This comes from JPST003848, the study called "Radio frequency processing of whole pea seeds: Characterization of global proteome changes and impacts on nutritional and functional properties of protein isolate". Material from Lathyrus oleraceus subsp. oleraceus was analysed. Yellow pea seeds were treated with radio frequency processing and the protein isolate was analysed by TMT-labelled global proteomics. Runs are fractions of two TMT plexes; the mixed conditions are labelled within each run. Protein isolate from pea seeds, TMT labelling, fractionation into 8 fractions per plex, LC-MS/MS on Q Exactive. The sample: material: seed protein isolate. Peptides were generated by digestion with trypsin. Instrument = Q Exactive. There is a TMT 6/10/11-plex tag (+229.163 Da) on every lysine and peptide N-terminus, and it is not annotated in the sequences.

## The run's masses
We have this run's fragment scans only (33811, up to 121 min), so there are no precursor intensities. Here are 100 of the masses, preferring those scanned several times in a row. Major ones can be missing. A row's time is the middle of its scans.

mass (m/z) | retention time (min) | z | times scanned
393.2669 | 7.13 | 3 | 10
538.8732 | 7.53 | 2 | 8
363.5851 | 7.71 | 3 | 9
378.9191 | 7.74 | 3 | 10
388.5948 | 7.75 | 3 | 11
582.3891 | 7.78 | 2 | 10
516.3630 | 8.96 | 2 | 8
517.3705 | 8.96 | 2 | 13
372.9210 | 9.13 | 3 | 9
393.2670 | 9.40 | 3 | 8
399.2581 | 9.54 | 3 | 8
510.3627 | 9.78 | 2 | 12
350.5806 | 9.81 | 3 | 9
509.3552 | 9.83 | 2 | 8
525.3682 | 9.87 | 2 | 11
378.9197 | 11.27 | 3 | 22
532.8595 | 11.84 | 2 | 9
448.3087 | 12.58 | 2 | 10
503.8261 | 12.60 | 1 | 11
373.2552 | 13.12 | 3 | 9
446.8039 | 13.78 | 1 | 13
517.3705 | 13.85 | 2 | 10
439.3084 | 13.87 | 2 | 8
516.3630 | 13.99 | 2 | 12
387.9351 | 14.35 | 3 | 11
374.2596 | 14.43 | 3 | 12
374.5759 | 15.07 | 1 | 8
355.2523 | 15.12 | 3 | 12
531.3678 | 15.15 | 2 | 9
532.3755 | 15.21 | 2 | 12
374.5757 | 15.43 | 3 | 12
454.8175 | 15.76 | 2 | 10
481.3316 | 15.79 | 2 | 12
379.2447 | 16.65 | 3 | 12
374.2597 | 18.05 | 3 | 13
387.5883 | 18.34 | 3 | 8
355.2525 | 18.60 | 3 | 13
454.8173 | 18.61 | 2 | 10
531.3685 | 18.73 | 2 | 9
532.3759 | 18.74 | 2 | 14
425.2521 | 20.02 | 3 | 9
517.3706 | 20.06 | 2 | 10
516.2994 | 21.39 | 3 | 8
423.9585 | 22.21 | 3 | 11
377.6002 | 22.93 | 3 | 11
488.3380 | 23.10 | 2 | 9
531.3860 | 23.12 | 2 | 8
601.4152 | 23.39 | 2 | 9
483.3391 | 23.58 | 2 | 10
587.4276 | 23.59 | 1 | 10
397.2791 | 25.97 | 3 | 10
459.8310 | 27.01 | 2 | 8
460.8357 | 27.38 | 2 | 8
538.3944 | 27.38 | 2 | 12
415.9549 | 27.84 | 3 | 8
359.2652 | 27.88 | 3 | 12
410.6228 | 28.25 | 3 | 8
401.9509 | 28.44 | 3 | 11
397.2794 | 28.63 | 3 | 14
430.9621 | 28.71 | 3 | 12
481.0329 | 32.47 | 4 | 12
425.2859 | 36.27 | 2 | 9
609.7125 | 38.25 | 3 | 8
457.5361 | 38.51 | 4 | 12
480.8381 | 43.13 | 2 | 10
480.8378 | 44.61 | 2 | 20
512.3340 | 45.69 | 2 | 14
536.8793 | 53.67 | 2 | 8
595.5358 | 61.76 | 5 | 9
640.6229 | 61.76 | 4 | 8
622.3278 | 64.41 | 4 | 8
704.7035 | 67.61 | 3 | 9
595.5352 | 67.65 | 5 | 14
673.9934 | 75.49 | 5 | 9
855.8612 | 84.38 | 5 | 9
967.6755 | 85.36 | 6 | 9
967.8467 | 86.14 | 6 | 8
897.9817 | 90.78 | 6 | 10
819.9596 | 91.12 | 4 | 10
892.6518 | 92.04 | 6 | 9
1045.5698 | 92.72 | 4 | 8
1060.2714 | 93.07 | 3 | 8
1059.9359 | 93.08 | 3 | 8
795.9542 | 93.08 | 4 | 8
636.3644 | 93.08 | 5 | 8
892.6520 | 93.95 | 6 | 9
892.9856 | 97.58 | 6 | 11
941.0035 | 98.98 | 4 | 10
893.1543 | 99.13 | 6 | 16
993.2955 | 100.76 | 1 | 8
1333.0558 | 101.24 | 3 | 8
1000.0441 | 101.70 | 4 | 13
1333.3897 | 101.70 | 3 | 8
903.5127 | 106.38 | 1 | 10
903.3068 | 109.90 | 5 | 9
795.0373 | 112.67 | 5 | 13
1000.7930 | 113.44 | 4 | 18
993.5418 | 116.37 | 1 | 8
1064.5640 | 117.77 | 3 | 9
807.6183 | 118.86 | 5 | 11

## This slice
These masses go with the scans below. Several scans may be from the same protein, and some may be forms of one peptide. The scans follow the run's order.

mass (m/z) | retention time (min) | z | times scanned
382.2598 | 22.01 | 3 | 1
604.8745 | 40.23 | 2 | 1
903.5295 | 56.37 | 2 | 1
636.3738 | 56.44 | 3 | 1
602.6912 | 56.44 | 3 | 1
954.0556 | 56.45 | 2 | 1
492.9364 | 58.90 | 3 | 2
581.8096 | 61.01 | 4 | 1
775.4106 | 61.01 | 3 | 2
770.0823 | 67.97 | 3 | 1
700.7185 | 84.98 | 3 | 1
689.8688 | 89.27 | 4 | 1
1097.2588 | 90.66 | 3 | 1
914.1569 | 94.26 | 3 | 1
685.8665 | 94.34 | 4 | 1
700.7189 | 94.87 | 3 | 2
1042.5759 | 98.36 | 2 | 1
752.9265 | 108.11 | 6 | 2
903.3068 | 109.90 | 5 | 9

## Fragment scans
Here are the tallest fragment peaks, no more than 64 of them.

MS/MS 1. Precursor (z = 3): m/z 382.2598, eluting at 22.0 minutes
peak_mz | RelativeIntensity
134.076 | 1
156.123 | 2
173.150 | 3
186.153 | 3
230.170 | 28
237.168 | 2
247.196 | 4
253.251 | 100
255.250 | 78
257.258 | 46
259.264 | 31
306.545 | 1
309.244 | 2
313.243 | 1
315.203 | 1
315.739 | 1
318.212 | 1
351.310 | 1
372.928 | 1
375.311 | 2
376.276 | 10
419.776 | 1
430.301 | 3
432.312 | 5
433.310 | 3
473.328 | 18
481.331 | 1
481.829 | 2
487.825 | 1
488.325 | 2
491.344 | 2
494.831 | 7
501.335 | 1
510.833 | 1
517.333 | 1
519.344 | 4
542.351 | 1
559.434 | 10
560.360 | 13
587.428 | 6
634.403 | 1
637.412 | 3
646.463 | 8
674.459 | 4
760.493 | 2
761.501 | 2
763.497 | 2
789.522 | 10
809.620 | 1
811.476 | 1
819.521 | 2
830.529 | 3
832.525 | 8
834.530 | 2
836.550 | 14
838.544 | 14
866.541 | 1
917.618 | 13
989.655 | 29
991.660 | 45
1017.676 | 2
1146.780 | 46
Plausible peptides: none found

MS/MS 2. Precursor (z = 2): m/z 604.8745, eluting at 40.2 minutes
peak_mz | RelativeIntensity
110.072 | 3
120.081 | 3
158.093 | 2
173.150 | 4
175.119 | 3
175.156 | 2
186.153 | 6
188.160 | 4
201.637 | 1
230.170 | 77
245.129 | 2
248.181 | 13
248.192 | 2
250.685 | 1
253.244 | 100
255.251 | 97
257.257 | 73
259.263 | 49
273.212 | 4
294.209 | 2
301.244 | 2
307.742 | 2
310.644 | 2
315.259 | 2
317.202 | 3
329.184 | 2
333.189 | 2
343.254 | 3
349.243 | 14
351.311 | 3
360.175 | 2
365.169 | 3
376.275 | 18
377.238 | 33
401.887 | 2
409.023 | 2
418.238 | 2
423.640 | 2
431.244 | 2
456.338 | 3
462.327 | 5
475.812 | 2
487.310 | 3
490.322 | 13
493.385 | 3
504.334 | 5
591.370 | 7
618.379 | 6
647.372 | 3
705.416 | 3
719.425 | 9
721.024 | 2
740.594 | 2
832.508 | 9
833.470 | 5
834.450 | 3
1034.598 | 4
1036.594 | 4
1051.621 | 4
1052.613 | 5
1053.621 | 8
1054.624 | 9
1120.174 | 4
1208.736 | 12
Plausible peptides: unknown

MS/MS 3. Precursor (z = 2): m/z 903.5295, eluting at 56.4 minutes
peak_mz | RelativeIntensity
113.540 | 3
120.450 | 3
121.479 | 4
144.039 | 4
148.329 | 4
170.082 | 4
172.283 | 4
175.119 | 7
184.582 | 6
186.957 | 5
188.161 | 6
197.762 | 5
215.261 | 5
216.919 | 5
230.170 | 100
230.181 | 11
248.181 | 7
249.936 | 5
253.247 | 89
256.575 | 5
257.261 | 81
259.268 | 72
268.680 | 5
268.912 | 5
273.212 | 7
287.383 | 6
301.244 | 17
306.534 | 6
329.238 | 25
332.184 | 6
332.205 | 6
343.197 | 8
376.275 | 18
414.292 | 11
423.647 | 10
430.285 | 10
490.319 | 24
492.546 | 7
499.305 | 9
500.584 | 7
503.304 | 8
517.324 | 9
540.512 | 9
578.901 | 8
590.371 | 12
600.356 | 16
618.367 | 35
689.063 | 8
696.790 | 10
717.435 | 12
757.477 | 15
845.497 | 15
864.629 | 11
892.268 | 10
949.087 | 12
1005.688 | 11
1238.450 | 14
Plausible peptides: {"VTSTVQGFGPINK": 0.99}
Annotation:
- y1, 376.275
- y2, 490.319
- y5, 757.477
- b1, 329.238
- b2, 430.285
- b3, 517.324
- b4, 618.367
- b5, 717.435
- b6, 845.497
- b3-H2O, 499.305
- b4-H2O, 600.356
- a1, 301.244
- a4, 590.371
- cleaved tag, 230.170

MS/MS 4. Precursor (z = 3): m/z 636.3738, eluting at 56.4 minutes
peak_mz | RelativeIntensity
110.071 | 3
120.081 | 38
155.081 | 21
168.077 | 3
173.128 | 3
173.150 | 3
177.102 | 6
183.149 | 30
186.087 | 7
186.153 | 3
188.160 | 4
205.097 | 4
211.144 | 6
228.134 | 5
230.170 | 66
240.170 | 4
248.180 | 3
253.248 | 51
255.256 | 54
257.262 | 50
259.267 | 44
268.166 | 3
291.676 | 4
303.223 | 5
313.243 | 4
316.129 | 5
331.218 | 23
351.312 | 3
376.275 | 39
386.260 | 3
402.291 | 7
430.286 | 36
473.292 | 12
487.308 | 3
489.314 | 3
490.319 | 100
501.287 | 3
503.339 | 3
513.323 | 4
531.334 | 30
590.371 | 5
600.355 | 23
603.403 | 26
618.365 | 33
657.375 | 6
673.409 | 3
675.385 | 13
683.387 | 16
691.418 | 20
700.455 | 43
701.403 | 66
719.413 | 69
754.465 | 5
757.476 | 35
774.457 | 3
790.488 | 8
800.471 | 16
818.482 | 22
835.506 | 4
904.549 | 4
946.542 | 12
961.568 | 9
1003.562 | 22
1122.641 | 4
Against scan 3, the neutral mass is about 101.06 Da heavier. Shared peaks include that scan's y1, y2 and y5. Moved by the same mass: scan 3's b1 to 430.286 (b2 here), b2 to 531.334 (b3 here), b3 to 618.365 (b4 here), b4 to 719.413 (b5 here), b5 to 818.482 (b6 here).
Plausible peptides: {"TVTSTVQGFGPINK": 0.99}
Annotation:
- y1, 376.275
- y2, 490.319
- y3, 603.403
- y4, 700.455
- y5, 757.476
- y6, 904.549
- y7, 961.568
- b1, 331.218
- b2, 430.286
- b3, 531.334
- b4, 618.365
- b5, 719.413
- b6, 818.482
- b7, 946.542
- b8, 1003.562
- y2-NH3, 473.292
- b3-H2O, 513.323
- b4-H2O, 600.355
- b5-H2O, 701.403
- b6-H2O, 800.471
- a1, 303.223
- a2, 402.291
- a3, 503.339
- a4, 590.371
- a5, 691.418
- a6, 790.488
- GP internal, 155.081
- GF-CO internal, 177.102
- PI-CO internal, 183.149
- QG internal, 186.087
- GF internal, 205.097
- PI internal, 211.144
- VQ internal, 228.134
- GPI internal, 268.166
- immonium F, 120.081
- cleaved tag, 230.170

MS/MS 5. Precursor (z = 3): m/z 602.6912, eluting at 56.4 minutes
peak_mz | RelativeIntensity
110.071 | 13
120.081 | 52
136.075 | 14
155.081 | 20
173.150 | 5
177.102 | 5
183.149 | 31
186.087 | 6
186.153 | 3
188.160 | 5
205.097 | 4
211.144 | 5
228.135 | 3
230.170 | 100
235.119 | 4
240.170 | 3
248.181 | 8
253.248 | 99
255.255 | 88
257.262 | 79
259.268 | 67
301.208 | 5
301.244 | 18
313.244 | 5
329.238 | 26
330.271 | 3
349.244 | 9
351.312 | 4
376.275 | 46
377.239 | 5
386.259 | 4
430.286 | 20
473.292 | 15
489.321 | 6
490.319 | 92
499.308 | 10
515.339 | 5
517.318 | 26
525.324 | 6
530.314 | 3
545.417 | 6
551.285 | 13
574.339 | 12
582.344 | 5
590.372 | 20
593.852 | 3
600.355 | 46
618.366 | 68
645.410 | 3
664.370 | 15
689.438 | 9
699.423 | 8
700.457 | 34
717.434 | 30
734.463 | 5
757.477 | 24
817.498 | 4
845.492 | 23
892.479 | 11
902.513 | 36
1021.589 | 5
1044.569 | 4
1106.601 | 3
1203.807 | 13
Same neutral mass as scan 3, in a different charge state and at about the same time. Shared peaks include that scan's b2, b3, b4, b5, b6, y1, y2 and y5.
Plausible peptides: {"VTSTVQGFGPINK": 0.99}
Annotation:
- y1, 376.275
- y2, 490.319
- y4, 700.457
- y5, 757.477
- b1, 329.238
- b2, 430.286
- b3, 517.318
- b4, 618.366
- b5, 717.434
- b6, 845.492
- b7, 902.513
- b9, 1106.601
- y2-NH3, 473.292
- b3-H2O, 499.308
- b4-H2O, 600.355
- b5-H2O, 699.423
- a1, 301.244
- a3, 489.321
- a4, 590.372
- a5, 689.438
- a6, 817.498
- GP internal, 155.081
- GF-CO internal, 177.102
- PI-CO internal, 183.149
- QG internal, 186.087
- GF internal, 205.097
- PI internal, 211.144
- VQ internal, 228.135
- immonium F, 120.081
- cleaved tag, 230.170

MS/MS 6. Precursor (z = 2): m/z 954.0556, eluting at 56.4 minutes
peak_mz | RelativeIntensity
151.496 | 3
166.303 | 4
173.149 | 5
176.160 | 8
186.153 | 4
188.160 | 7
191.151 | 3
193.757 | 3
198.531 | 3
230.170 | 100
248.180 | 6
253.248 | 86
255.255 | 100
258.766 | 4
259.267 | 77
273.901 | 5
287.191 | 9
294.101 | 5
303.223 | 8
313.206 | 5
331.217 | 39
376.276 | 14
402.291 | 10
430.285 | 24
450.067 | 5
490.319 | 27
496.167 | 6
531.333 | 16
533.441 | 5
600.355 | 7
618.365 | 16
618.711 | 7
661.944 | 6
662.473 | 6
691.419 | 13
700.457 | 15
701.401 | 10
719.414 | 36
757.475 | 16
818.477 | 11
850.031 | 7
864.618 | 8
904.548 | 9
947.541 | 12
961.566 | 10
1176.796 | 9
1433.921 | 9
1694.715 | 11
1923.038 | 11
Same neutral mass as scan 4, in a different charge state and at about the same time. Shared peaks include that scan's b5, b6, y1, y2, y4, y5, y6 and y7.
Plausible peptides: {"TVTSTVQGFGPINK": 0.99}
Annotation:
- y1, 376.276
- y2, 490.319
- y4, 700.457
- y5, 757.475
- y6, 904.548
- y7, 961.566
- b1, 331.217
- b2, 430.285
- b3, 531.333
- b4, 618.365
- b5, 719.414
- b6, 818.477
- b4-H2O, 600.355
- b5-H2O, 701.401
- a1, 303.223
- a2, 402.291
- a5, 691.419
- cleaved tag, 230.170

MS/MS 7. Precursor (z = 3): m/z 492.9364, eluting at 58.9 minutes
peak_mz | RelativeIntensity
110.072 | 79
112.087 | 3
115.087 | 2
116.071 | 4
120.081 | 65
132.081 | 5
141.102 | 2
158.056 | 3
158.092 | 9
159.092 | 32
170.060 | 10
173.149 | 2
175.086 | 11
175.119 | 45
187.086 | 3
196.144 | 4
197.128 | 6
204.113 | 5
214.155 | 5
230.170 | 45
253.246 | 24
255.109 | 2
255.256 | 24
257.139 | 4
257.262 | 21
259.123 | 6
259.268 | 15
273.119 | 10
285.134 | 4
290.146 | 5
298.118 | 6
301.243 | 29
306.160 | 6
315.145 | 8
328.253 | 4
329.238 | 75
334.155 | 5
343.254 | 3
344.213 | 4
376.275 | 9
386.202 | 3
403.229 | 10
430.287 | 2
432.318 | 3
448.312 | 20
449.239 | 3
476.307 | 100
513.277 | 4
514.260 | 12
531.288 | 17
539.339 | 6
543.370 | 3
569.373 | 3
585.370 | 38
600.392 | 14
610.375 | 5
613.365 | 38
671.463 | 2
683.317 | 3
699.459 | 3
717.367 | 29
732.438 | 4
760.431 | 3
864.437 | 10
Plausible peptides: {"VFHFWQIDR": 0.99}
Annotation:
- y1, 175.119
- y2, 290.146
- y3, 403.229
- y4, 531.288
- y5, 717.367
- y6, 864.437
- b1, 329.238
- b2, 476.307
- b3, 613.365
- b4, 760.431
- y1-NH3, 158.092
- y2-NH3, 273.119
- y3-NH3, 386.202
- y4-H2O, 513.277
- y4-NH3, 514.260
- y4-H2O^2, 257.139
- a1, 301.243
- a2, 448.312
- a3, 585.370
- a4, 732.438
- FH internal, 285.134
- FW-CO internal, 306.160
- WQ internal, 315.145
- FW internal, 334.155
- immonium H, 110.072
- immonium R-NH3, 112.087
- immonium F, 120.081
- immonium W, 159.092
- cleaved tag, 230.170

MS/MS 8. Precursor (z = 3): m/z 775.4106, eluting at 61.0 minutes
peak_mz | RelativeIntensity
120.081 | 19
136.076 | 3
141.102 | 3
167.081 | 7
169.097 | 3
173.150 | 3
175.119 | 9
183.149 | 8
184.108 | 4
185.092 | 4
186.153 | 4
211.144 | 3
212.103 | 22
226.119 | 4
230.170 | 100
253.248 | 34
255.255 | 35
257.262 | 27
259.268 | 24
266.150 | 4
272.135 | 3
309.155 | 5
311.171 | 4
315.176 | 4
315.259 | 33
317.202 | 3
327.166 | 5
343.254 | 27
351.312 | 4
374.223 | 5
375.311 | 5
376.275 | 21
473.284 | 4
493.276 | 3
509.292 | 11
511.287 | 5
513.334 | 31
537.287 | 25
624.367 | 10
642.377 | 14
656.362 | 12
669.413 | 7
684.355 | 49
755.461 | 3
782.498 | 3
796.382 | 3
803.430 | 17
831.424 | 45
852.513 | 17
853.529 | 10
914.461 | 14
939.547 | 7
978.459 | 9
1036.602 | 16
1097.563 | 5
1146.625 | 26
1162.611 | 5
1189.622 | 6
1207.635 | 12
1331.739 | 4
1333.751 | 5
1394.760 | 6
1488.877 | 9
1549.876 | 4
Plausible peptides: {"SGYFFM[+15.9949]PNVPSPIEHK": 0.99}
Annotation:
- y1, 376.275
- y2, 513.334
- y3, 642.377
- y4, 755.461
- y5, 852.513
- y6, 939.547
- y7, 1036.602
- b1, 317.202
- b2, 374.223
- b3, 537.287
- b4, 684.355
- b5, 831.424
- b6, 978.459
- y3-H2O, 624.367
- b6-CH4SO, 914.461
- a3, 509.292
- a4, 656.362
- a5, 803.430
- parent^2, 1162.611
- PNV internal, 311.171
- immonium F, 120.081
- immonium Y, 136.076
- cleaved tag, 230.170

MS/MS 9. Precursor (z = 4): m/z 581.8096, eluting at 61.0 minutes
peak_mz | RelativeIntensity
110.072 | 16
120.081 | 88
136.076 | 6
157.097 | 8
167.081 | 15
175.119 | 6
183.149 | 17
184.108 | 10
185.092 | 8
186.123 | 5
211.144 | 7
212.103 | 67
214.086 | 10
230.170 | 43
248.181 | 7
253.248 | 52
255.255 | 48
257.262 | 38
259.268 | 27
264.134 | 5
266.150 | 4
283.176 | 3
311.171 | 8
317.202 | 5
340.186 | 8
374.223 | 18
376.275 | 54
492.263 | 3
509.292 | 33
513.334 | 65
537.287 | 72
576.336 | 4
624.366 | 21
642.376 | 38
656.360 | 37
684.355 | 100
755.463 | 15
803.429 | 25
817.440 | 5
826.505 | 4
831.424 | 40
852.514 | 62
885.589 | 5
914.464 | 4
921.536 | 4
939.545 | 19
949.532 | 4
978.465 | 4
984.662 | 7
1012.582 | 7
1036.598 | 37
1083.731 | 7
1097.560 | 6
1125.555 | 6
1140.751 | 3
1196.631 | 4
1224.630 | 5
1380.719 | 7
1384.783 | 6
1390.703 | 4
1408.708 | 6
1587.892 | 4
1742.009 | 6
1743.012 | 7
Same neutral mass as scan 8, at another charge and at about the same time. The peaks in common include that scan's b6, y1, y2, y3, y4, y5, y6 and y7.
Plausible peptides: {"SGYFFM[+15.9949]PNVPSPIEHK": 0.99}
Annotation:
- y1, 376.275
- y2, 513.334
- y3, 642.376
- y4, 755.463
- y5, 852.514
- y6, 939.545
- y7, 1036.598
- b1, 317.202
- b2, 374.223
- b3, 537.287
- b4, 684.355
- b5, 831.424
- b6, 978.465
- y3-H2O, 624.366
- y6-H2O, 921.536
- b6-CH4SO, 914.464
- b8-CH4SO, 1125.555
- b9-CH4SO, 1224.630
- b11-CH4SO, 1408.708
- a3, 509.292
- a4, 656.360
- a5, 803.429
- PS-CO internal, 157.097
- PS-H2O internal, 167.081
- PI-CO internal, 183.149
- PN-CO internal, 184.108
- PS internal, 185.092
- PI internal, 211.144
- PN internal, 212.103
- PNV internal, 311.171
- PIE internal, 340.186
- immonium H, 110.072
- immonium F, 120.081
- immonium Y, 136.076
- cleaved tag, 230.170

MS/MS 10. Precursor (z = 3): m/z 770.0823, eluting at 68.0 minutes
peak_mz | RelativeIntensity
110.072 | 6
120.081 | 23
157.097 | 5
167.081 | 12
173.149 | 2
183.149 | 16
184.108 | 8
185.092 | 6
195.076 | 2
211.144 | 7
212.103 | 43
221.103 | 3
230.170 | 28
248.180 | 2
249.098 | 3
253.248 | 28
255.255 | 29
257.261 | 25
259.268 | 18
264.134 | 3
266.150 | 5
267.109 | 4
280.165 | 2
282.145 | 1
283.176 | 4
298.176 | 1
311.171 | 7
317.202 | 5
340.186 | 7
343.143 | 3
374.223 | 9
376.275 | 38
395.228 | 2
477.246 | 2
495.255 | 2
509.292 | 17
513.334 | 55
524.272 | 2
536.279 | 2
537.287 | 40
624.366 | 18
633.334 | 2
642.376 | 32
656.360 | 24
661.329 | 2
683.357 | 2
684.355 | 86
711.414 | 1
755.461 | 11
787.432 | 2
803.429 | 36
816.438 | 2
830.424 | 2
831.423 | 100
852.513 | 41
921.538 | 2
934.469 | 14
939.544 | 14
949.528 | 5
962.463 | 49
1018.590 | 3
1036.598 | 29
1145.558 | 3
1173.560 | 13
Against scan 9, the neutral mass is about 15.98 Da lighter. Recurring here: scan 9's b5, y1, y2, y3, y4, y5, y6 and y7. Shifted by that mass: scan 9's b6 to 962.463.
Plausible peptides: {"SGYFFMPNVPSPIEHK": 0.99}
Annotation:
- y1, 376.275
- y2, 513.334
- y3, 642.376
- y4, 755.461
- y5, 852.513
- y6, 939.544
- y7, 1036.598
- b1, 317.202
- b2, 374.223
- b3, 537.287
- b4, 684.355
- b5, 831.423
- b6, 962.463
- b8, 1173.560
- y3-H2O, 624.366
- y6-H2O, 921.538
- y7-H2O, 1018.590
- a3, 509.292
- a4, 656.360
- a5, 803.429
- a6, 934.469
- a8, 1145.558
- PS-CO internal, 157.097
- PS-H2O internal, 167.081
- PI-CO internal, 183.149
- PN-CO internal, 184.108
- PS internal, 185.092
- PI internal, 211.144
- PN internal, 212.103
- EH-H2O internal, 249.098
- PSP-H2O internal, 264.134
- EH internal, 267.109
- SPI-H2O internal, 280.165
- PSP internal, 282.145
- SPI internal, 298.176
- PNV internal, 311.171
- PIE internal, 340.186
- MPN internal, 343.143
- PSPI internal, 395.228
- PIEH internal, 477.246
- PNVPS internal, 495.255
- PSPIE internal, 524.272
- PSPIEH internal, 661.329
- immonium H, 110.072
- immonium F, 120.081
- cleaved tag, 230.170

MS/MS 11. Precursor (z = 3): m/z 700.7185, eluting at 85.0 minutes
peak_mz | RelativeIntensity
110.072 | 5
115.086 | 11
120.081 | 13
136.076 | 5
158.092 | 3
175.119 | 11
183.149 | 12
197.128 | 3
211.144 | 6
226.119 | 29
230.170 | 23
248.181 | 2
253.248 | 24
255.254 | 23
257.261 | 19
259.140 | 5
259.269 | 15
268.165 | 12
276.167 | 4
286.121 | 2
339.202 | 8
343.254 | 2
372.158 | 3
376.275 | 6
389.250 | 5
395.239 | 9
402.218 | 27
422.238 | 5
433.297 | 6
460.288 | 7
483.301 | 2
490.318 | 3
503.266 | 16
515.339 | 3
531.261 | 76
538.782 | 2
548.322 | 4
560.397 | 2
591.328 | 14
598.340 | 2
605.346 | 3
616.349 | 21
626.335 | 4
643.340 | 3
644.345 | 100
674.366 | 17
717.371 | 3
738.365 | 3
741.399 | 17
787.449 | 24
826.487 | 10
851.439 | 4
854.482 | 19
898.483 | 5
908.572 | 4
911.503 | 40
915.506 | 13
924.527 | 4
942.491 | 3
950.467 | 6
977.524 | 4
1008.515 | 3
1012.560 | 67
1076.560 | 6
Plausible peptides: {"GDELPLGIPQLM[+15.9949]MALTR": 0.95}
Annotation:
- y1, 175.119
- y2, 276.167
- y3, 389.250
- y4, 460.288
- y5, 591.328
- y6, 738.365
- y7, 851.439
- y9, 1076.560
- y9^2, 538.782
- b2, 402.218
- b3, 531.261
- b4, 644.345
- b5, 741.399
- b6, 854.482
- b7, 911.503
- y1-NH3, 158.092
- y2-NH3, 259.140
- y6-CH4SO, 674.366
- y7-CH4SO, 787.449
- y8-CH4SO, 915.506
- y9-CH4SO, 1012.560
- y16-H2O^2, 898.483
- b4-H2O, 626.335
- a3, 503.266
- a4, 616.349
- a6, 826.487
- LP-CO internal, 183.149
- LP internal, 211.144
- PQ internal, 226.119
- PLG internal, 268.165
- IPQ internal, 339.202
- cleaved tag, 230.170

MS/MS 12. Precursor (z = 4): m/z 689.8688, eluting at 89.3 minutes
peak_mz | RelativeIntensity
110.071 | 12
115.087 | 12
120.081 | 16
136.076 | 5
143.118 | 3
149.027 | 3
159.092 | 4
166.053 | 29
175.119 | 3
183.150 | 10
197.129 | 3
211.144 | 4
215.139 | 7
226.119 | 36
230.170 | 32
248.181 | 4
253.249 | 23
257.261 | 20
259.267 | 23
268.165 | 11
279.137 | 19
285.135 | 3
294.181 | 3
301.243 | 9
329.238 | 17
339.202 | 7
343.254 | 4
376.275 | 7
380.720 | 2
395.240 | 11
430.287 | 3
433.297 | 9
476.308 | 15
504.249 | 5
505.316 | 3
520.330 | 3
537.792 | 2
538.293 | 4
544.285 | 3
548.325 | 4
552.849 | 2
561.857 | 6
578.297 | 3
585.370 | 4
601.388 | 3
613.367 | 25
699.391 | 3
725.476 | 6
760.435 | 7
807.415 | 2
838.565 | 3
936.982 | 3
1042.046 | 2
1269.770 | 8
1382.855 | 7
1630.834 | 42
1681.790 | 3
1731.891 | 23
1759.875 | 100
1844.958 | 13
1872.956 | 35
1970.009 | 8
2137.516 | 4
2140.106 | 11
Compared with scan 7, this peptide measures about 1279.66 Da heavier. The peaks in common include scan 7's b1, b2, b3 and b4.
Plausible peptides: {"VFHFWQIDRGDELPLGIPQLM[+15.9949]": 0.99}
Annotation:
- y1, 166.053
- y2, 279.137
- y4, 504.249
- b1, 329.238
- b2, 476.308
- b3, 613.367
- b4, 760.435
- b4^2, 380.720
- b6^2, 537.792
- b11, 1630.834
- b11^3, 544.285
- b12, 1759.875
- b13, 1872.956
- b13^2, 936.982
- b14, 1970.009
- b15^2, 1042.046
- b16, 2140.106
- y2-CH4SO, 215.139
- b11-NH3^2, 807.415
- a1, 301.243
- a3, 585.370
- a12, 1731.891
- a13, 1844.958
- LP-CO internal, 183.150
- LP internal, 211.144
- PQ internal, 226.119
- PLG internal, 268.165
- FH internal, 285.135
- IPQ internal, 339.202
- immonium H, 110.071
- immonium F, 120.081
- immonium W, 159.092
- cleaved tag, 230.170

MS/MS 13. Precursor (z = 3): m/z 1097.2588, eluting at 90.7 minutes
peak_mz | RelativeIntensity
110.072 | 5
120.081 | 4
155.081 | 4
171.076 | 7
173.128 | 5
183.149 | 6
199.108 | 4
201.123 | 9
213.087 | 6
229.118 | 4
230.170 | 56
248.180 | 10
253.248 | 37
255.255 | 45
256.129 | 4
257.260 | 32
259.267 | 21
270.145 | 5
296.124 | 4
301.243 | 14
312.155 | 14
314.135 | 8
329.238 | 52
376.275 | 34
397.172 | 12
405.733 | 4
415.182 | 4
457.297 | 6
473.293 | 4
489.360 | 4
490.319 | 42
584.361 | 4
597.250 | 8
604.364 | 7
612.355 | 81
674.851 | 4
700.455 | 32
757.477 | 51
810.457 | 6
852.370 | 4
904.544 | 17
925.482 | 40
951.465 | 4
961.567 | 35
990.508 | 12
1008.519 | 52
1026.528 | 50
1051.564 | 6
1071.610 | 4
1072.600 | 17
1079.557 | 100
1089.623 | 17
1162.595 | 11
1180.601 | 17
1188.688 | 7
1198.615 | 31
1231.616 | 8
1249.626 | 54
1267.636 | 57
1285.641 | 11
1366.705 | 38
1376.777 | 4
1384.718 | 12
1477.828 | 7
Relative to scan 4, this peptide measures about 1382.65 Da heavier. Shared peaks include scan 4's y1, y2, y4, y5, y6 and y7.
Plausible peptides: {"VPGEPTDTATSVVETVTSTVQGFGPINK": 0.99}
Annotation:
- y1, 376.275
- y2, 490.319
- y4, 700.455
- y5, 757.477
- y6, 904.544
- y7, 961.567
- y8, 1089.623
- y9, 1188.688
- y11, 1376.777
- y12, 1477.828
- b1, 329.238
- b4, 612.355
- b6, 810.457
- b7, 925.482
- b8, 1026.528
- b10, 1198.615
- b11, 1285.641
- b12, 1384.718
- y2-NH3, 473.293
- y8-NH3, 1072.600
- b8-H2O, 1008.519
- b9-H2O, 1079.557
- b10-H2O, 1180.601
- b11-H2O, 1267.636
- b12-H2O, 1366.705
- a1, 301.243
- a4, 584.361
- PG internal, 155.081
- TV-CO internal, 173.128
- PT internal, 199.108
- TV internal, 201.123
- VE internal, 229.118
- PTD-H2O internal, 296.124
- PTD internal, 314.135
- PTDT internal, 415.182
- PGEPTD internal, 597.250
- immonium F, 120.081
- cleaved tag, 230.170

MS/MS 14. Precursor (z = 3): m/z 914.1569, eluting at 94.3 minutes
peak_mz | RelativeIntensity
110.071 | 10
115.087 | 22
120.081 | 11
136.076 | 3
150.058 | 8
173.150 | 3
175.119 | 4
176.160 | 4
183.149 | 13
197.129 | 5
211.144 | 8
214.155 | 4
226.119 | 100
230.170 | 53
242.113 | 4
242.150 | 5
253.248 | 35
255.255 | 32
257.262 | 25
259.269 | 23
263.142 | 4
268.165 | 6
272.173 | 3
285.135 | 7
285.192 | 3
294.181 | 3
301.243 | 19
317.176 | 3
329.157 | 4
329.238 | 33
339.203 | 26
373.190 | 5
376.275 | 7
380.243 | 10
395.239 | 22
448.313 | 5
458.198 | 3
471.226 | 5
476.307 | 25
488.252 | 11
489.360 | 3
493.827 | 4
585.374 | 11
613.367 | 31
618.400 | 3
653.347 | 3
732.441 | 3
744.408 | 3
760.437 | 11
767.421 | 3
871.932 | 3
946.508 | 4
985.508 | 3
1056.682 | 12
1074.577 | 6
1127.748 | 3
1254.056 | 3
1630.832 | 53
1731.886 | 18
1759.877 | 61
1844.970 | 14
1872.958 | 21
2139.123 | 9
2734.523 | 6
Against scan 12, the neutral mass is about 16.00 Da lighter. Recurring here: scan 12's b1, b2, b3, b4, b11, b12 and b13. Shifted by that mass: that scan's y1 to 150.058, y2 to 263.142, y4 to 488.252.
Plausible peptides: {"VFHFWQIDRGDELPLGIPQLM": 0.99}
Annotation:
- y1, 150.058
- y2, 263.142
- y4, 488.252
- b1, 329.238
- b2, 476.307
- b3, 613.367
- b4, 760.437
- b5, 946.508
- b6, 1074.577
- b11, 1630.832
- b12, 1759.877
- b13, 1872.958
- b14^2, 985.508
- y3-H2O, 373.190
- y4-NH3, 471.226
- b12-NH3^2, 871.932
- a1, 301.243
- a2, 448.313
- a3, 585.374
- a4, 732.441
- a12, 1731.886
- a13, 1844.970
- PLG internal, 268.165
- DRG internal, 329.157
- IPQ internal, 339.203
- RGDE internal, 458.198
- immonium H, 110.071
- immonium F, 120.081
- cleaved tag, 230.170

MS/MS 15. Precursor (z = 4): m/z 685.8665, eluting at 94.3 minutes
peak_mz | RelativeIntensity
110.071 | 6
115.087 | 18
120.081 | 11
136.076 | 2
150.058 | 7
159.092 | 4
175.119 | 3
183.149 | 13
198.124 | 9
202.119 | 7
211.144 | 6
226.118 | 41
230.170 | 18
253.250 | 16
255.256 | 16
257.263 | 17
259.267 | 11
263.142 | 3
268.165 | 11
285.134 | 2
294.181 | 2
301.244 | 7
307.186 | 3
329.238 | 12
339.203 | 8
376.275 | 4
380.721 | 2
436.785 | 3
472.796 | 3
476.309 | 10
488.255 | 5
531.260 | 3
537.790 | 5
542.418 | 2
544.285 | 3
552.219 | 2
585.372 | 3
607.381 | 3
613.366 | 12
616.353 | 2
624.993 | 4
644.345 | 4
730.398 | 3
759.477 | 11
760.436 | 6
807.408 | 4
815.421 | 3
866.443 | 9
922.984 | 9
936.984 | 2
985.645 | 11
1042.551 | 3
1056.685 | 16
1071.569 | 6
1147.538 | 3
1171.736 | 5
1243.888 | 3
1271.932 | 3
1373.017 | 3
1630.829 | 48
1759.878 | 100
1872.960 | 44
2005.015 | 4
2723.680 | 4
Same neutral mass as scan 14, in a different charge state and at about the same time. Shared peaks include that scan's b3, b4, b11, b12, b13, y1, y2 and y4.
Plausible peptides: {"VFHFWQIDRGDELPLGIPQLM": 0.99}
Annotation:
- y1, 150.058
- y2, 263.142
- y4, 488.255
- b1, 329.238
- b2, 476.309
- b3, 613.366
- b3^2, 307.186
- b4, 760.436
- b4^2, 380.721
- b6^2, 537.790
- b11, 1630.829
- b11^3, 544.285
- b12, 1759.878
- b13, 1872.960
- b13^2, 936.984
- b13^3, 624.993
- b11-NH3^2, 807.408
- a1, 301.244
- a3, 585.372
- LP-CO internal, 183.149
- PQ-CO internal, 198.124
- LP internal, 211.144
- PQ internal, 226.118
- PLG internal, 268.165
- FH internal, 285.134
- IPQ internal, 339.203
- immonium H, 110.071
- immonium F, 120.081
- immonium W, 159.092
- cleaved tag, 230.170

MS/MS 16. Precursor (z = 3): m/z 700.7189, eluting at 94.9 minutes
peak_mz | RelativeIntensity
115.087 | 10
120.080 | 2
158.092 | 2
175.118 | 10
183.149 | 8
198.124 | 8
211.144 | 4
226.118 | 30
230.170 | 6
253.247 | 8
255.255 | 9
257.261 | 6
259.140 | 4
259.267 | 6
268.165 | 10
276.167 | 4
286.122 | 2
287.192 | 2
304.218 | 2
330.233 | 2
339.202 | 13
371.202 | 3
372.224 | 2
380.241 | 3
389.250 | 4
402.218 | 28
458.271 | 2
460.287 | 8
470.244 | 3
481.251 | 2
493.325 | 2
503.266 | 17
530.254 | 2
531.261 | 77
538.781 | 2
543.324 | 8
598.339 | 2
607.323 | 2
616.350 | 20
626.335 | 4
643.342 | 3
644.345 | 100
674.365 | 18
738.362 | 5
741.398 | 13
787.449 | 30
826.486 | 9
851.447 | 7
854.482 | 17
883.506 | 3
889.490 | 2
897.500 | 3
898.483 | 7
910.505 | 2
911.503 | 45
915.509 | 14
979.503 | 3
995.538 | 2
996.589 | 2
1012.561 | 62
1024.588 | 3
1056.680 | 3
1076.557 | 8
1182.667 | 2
The same precursor as scan 11, but 10 min later. A modification may sit on another residue here, which would move the fragments between the two sites. Recurring here: that scan's y1, y2, y3, y4, y6, y7, y9 and y9^2.
Plausible peptides: {"GDELPLGIPQLMM[+15.9949]ALTR": 0.95, "GDELPLGIPQLM[+15.9949]MALTR": 0.05}
Same sequence; the site is what is uncertain.
Annotation (first sequence):
- y1, 175.118
- y2, 276.167
- y3, 389.250
- y4, 460.287
- y5, 607.323
- y6, 738.362
- y7, 851.447
- y8, 979.503
- y9, 1076.557
- y9^2, 538.781
- b1, 287.192
- b2, 402.218
- b3, 531.261
- b4, 644.345
- b5, 741.398
- b6, 854.482
- b7, 911.503
- b8, 1024.588
- y1-NH3, 158.092
- y2-NH3, 259.140
- y3-NH3, 372.224
- y5-CH4SO, 543.324
- y6-CH4SO, 674.365
- y7-CH4SO, 787.449
- y8-CH4SO, 915.509
- y8-H2O^2, 481.251
- y9-CH4SO, 1012.561
- y11-CH4SO, 1182.667
- y16-H2O^2, 898.483
- b4-H2O, 626.335
- a3, 503.266
- a4, 616.350
- a6, 826.486
- a7, 883.506
- a8, 996.589
- LP-CO internal, 183.149
- PQ-CO internal, 198.124
- LP internal, 211.144
- PQ internal, 226.118
- PLG internal, 268.165
- IPQ internal, 339.202
- PQLM internal, 470.244
- cleaved tag, 230.170

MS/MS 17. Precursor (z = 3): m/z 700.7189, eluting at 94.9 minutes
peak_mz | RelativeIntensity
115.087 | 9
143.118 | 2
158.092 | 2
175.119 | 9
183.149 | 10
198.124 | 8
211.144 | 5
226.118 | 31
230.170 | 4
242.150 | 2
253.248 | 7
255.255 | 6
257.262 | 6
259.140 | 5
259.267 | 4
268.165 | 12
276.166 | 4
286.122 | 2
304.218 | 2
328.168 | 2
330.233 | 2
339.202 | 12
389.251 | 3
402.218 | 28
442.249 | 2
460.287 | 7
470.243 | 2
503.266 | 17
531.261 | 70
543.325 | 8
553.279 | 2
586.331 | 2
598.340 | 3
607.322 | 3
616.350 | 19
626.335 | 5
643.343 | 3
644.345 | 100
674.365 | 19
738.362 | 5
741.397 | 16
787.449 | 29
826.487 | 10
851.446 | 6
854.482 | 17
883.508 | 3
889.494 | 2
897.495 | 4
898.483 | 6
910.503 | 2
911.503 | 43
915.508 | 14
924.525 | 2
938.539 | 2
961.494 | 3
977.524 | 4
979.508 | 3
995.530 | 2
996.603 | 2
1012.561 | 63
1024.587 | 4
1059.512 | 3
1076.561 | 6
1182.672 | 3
The same precursor as scan 16 and at about the same time. Shared peaks include that scan's y2, y3, y4, y5, y6, y7, y8 and y9.
Plausible peptides: {"GDELPLGIPQLMM[+15.9949]ALTR": 0.95}
Annotation:
- y1, 175.119
- y2, 276.166
- y3, 389.251
- y4, 460.287
- y5, 607.322
- y6, 738.362
- y7, 851.446
- y8, 979.508
- y9, 1076.561
- b2, 402.218
- b3, 531.261
- b4, 644.345
- b5, 741.397
- b6, 854.482
- b7, 911.503
- b8, 1024.587
- y1-NH3, 158.092
- y2-NH3, 259.140
- y5-CH4SO, 543.325
- y6-CH4SO, 674.365
- y7-CH4SO, 787.449
- y8-CH4SO, 915.508
- y8-H2O, 961.494
- y9-CH4SO, 1012.561
- y11-CH4SO, 1182.672
- y16-H2O^2, 898.483
- b4-H2O, 626.335
- a3, 503.266
- a4, 616.350
- a6, 826.487
- a7, 883.508
- LP-CO internal, 183.149
- PQ-CO internal, 198.124
- LP internal, 211.144
- PQ internal, 226.118
- QL internal, 242.150
- PLG internal, 268.165
- IPQ internal, 339.202
- PQLM internal, 470.243
- cleaved tag, 230.170

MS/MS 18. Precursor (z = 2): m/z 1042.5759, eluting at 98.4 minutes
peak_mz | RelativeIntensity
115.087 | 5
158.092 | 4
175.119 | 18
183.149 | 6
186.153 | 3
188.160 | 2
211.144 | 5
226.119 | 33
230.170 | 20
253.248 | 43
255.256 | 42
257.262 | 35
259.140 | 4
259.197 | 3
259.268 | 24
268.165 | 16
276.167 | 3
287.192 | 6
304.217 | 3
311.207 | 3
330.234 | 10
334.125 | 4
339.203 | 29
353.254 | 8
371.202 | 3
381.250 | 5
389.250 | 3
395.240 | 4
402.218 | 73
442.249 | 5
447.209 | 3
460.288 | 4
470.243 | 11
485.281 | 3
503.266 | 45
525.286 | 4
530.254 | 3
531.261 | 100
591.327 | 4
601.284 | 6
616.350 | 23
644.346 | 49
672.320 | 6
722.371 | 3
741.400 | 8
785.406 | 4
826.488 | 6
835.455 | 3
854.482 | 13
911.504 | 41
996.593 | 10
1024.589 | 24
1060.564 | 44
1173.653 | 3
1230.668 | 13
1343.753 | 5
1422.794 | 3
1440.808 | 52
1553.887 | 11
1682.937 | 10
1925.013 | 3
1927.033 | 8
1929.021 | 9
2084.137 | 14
Relative to scan 11, this peptide measures about 16.00 Da lighter. Shared peaks include scan 11's b5, b6, b7, y1, y2, y3, y4 and y5. Moved by the same mass: that scan's y6 to 722.371, y7 to 835.455, y9 to 1060.564.
Plausible peptides: {"GDELPLGIPQLMMALTR": 0.99}
Annotation:
- y1, 175.119
- y2, 276.167
- y3, 389.250
- y4, 460.288
- y5, 591.327
- y6, 722.371
- y7, 835.455
- y9, 1060.564
- y10, 1173.653
- y11, 1230.668
- y12, 1343.753
- y13, 1440.808
- y14, 1553.887
- y15, 1682.937
- b1, 287.192
- b2, 402.218
- b3, 531.261
- b4, 644.346
- b5, 741.400
- b6, 854.482
- b7, 911.504
- b8, 1024.589
- y1-NH3, 158.092
- y2-NH3, 259.140
- y13-H2O, 1422.794
- a1, 259.197
- a3, 503.266
- a4, 616.350
- a6, 826.488
- a8, 996.593
- parent, 2084.137
- LP-CO internal, 183.149
- LP internal, 211.144
- PQ internal, 226.119
- PLG internal, 268.165
- MMA internal, 334.125
- IPQ internal, 339.203
- LPLG internal, 381.250
- LMMA internal, 447.209
- PQLM internal, 470.243
- PQLMM internal, 601.284
- PQLMMA internal, 672.320
- cleaved tag, 230.170

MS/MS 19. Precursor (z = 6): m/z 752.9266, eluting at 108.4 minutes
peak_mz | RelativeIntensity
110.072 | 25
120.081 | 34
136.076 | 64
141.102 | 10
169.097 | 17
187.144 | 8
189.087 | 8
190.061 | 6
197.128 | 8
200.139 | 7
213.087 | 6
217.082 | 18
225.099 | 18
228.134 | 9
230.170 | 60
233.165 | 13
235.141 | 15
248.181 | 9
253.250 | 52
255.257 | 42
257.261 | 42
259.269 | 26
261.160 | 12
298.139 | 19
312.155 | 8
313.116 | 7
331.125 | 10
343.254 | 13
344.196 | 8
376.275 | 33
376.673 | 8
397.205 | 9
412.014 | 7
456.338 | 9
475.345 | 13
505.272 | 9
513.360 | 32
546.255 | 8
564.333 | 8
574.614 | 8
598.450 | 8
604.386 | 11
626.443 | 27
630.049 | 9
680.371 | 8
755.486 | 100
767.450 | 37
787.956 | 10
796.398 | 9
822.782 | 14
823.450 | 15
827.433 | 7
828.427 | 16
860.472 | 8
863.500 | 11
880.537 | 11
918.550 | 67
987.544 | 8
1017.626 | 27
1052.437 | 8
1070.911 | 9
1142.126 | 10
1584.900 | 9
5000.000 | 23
Plausible peptides: {"LIGLEYVISENLFLTLPDEEKPLWHSHLYEVK": 0.90}
Annotation:
- y1, 376.275
- y2, 475.345
- y3, 604.386
- y4, 767.450
- y5, 880.537
- b1, 343.254
- b2, 456.338
- b3, 513.360
- b4, 626.443
- b5, 755.486
- b6, 918.550
- b7, 1017.626
- y5-NH3, 863.500
- a4, 598.450
- SE-CO internal, 189.087
- NL-CO internal, 200.139
- PD internal, 213.087
- SE internal, 217.082
- HS internal, 225.099
- NL internal, 228.134
- LF-CO internal, 233.165
- LF internal, 261.160
- SEN-H2O internal, 313.116
- SEN internal, 331.125
- PDEEK internal, 828.427
- immonium H, 110.072
- immonium F, 120.081
- immonium Y, 136.076
- cleaved tag, 230.170

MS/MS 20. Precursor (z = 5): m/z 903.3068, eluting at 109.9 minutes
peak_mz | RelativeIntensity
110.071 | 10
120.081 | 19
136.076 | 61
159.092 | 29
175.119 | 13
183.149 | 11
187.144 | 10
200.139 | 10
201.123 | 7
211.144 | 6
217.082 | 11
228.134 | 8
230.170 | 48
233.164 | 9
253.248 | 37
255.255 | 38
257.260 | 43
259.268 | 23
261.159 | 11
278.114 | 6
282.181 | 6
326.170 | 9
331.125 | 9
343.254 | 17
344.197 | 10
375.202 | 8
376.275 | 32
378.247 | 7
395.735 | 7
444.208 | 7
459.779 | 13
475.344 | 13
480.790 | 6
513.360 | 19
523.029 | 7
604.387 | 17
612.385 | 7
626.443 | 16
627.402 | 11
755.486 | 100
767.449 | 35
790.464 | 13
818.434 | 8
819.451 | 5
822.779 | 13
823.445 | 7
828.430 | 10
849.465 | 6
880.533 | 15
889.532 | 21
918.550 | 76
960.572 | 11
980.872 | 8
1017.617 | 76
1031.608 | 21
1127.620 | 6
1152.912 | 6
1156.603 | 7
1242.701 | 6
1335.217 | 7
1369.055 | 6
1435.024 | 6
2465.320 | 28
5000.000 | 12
The same neutral mass as scan 19, in a different charge state, but 2 min later. The peaks in common include that scan's b5, b6, b7, y1, y2, y3, y4 and y5.
Plausible peptides: {"LIGLEYVISENLFLTLPDEEKPLWHSHLYEVK": 0.90}
Annotation:
- y1, 376.275
- y2, 475.344
- y3, 604.387
- y4, 767.449
- y5, 880.533
- y11^2, 819.451
- y16, 2465.320
- b1, 343.254
- b3, 513.360
- b4, 626.443
- b5, 755.486
- b6, 918.550
- b7, 1017.617
- LP-CO internal, 183.149
- NL-CO internal, 200.139
- IS internal, 201.123
- LP internal, 211.144
- SE internal, 217.082
- NL internal, 228.134
- LF-CO internal, 233.164
- LF internal, 261.159
- LPD internal, 326.170
- SEN internal, 331.125
- NLF internal, 375.202
- ISEN internal, 444.208
- PDEEK internal, 828.430
- immonium H, 110.071
- immonium F, 120.081
- immonium Y, 136.076
- immonium W, 159.092
- cleaved tag, 230.170

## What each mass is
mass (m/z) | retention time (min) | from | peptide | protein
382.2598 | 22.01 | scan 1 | unknown | -
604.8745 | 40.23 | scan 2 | unknown | -
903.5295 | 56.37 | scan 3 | VTSTVQGFGPINK | Oil body-associated protein 1A (A0A9D4WRN6)
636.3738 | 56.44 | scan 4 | TVTSTVQGFGPINK | Oil body-associated protein 1A (A0A9D4WRN6)
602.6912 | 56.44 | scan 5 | VTSTVQGFGPINK | Oil body-associated protein 1A (A0A9D4WRN6)
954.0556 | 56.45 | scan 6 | TVTSTVQGFGPINK | Oil body-associated protein 1A (A0A9D4WRN6)
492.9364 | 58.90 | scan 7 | VFHFWQIDR | Oil body-associated protein 1A (A0A9D4WRN6)
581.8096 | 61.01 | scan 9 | SGYFFM[+15.9949]PNVPSPIEHK | Oil body-associated protein 1A (A0A9D4WRN6)
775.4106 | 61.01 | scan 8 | SGYFFM[+15.9949]PNVPSPIEHK | Oil body-associated protein 1A (A0A9D4WRN6)
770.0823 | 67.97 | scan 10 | SGYFFMPNVPSPIEHK | Oil body-associated protein 1A (A0A9D4WRN6)
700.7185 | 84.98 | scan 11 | GDELPLGIPQLM[+15.9949]MALTR | Oil body-associated protein 1A (A0A9D4WRN6)
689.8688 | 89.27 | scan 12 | VFHFWQIDRGDELPLGIPQLM[+15.9949] | Oil body-associated protein 1A (A0A9D4WRN6)
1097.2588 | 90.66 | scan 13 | VPGEPTDTATSVVETVTSTVQGFGPINK | Oil body-associated protein 1A (A0A9D4WRN6)
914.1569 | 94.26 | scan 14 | VFHFWQIDRGDELPLGIPQLM | Oil body-associated protein 1A (A0A9D4WRN6)
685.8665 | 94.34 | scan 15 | VFHFWQIDRGDELPLGIPQLM | Oil body-associated protein 1A (A0A9D4WRN6)
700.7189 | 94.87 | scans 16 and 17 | GDELPLGIPQLMM[+15.9949]ALTR | Oil body-associated protein 1A (A0A9D4WRN6)
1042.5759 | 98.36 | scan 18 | GDELPLGIPQLMMALTR | Oil body-associated protein 1A (A0A9D4WRN6)
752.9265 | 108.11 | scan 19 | LIGLEYVISENLFLTLPDEEKPLWHSHLYEVK | Oil body-associated protein 1A (A0A9D4WRN6)
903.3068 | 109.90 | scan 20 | LIGLEYVISENLFLTLPDEEKPLWHSHLYEVK | Oil body-associated protein 1A (A0A9D4WRN6)

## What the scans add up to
- Scans 3, 4, 5, 6, 7, 8, 9, 10, 11, 12, 13, 14, 15, 16, 17, 18, 19 and 20: 8 peptides of Oil body-associated protein 1A (KIW84_052913, A0A9D4WRN6). These scans cover residues 10-37, 84-131 and 143-168 of its 239 residues.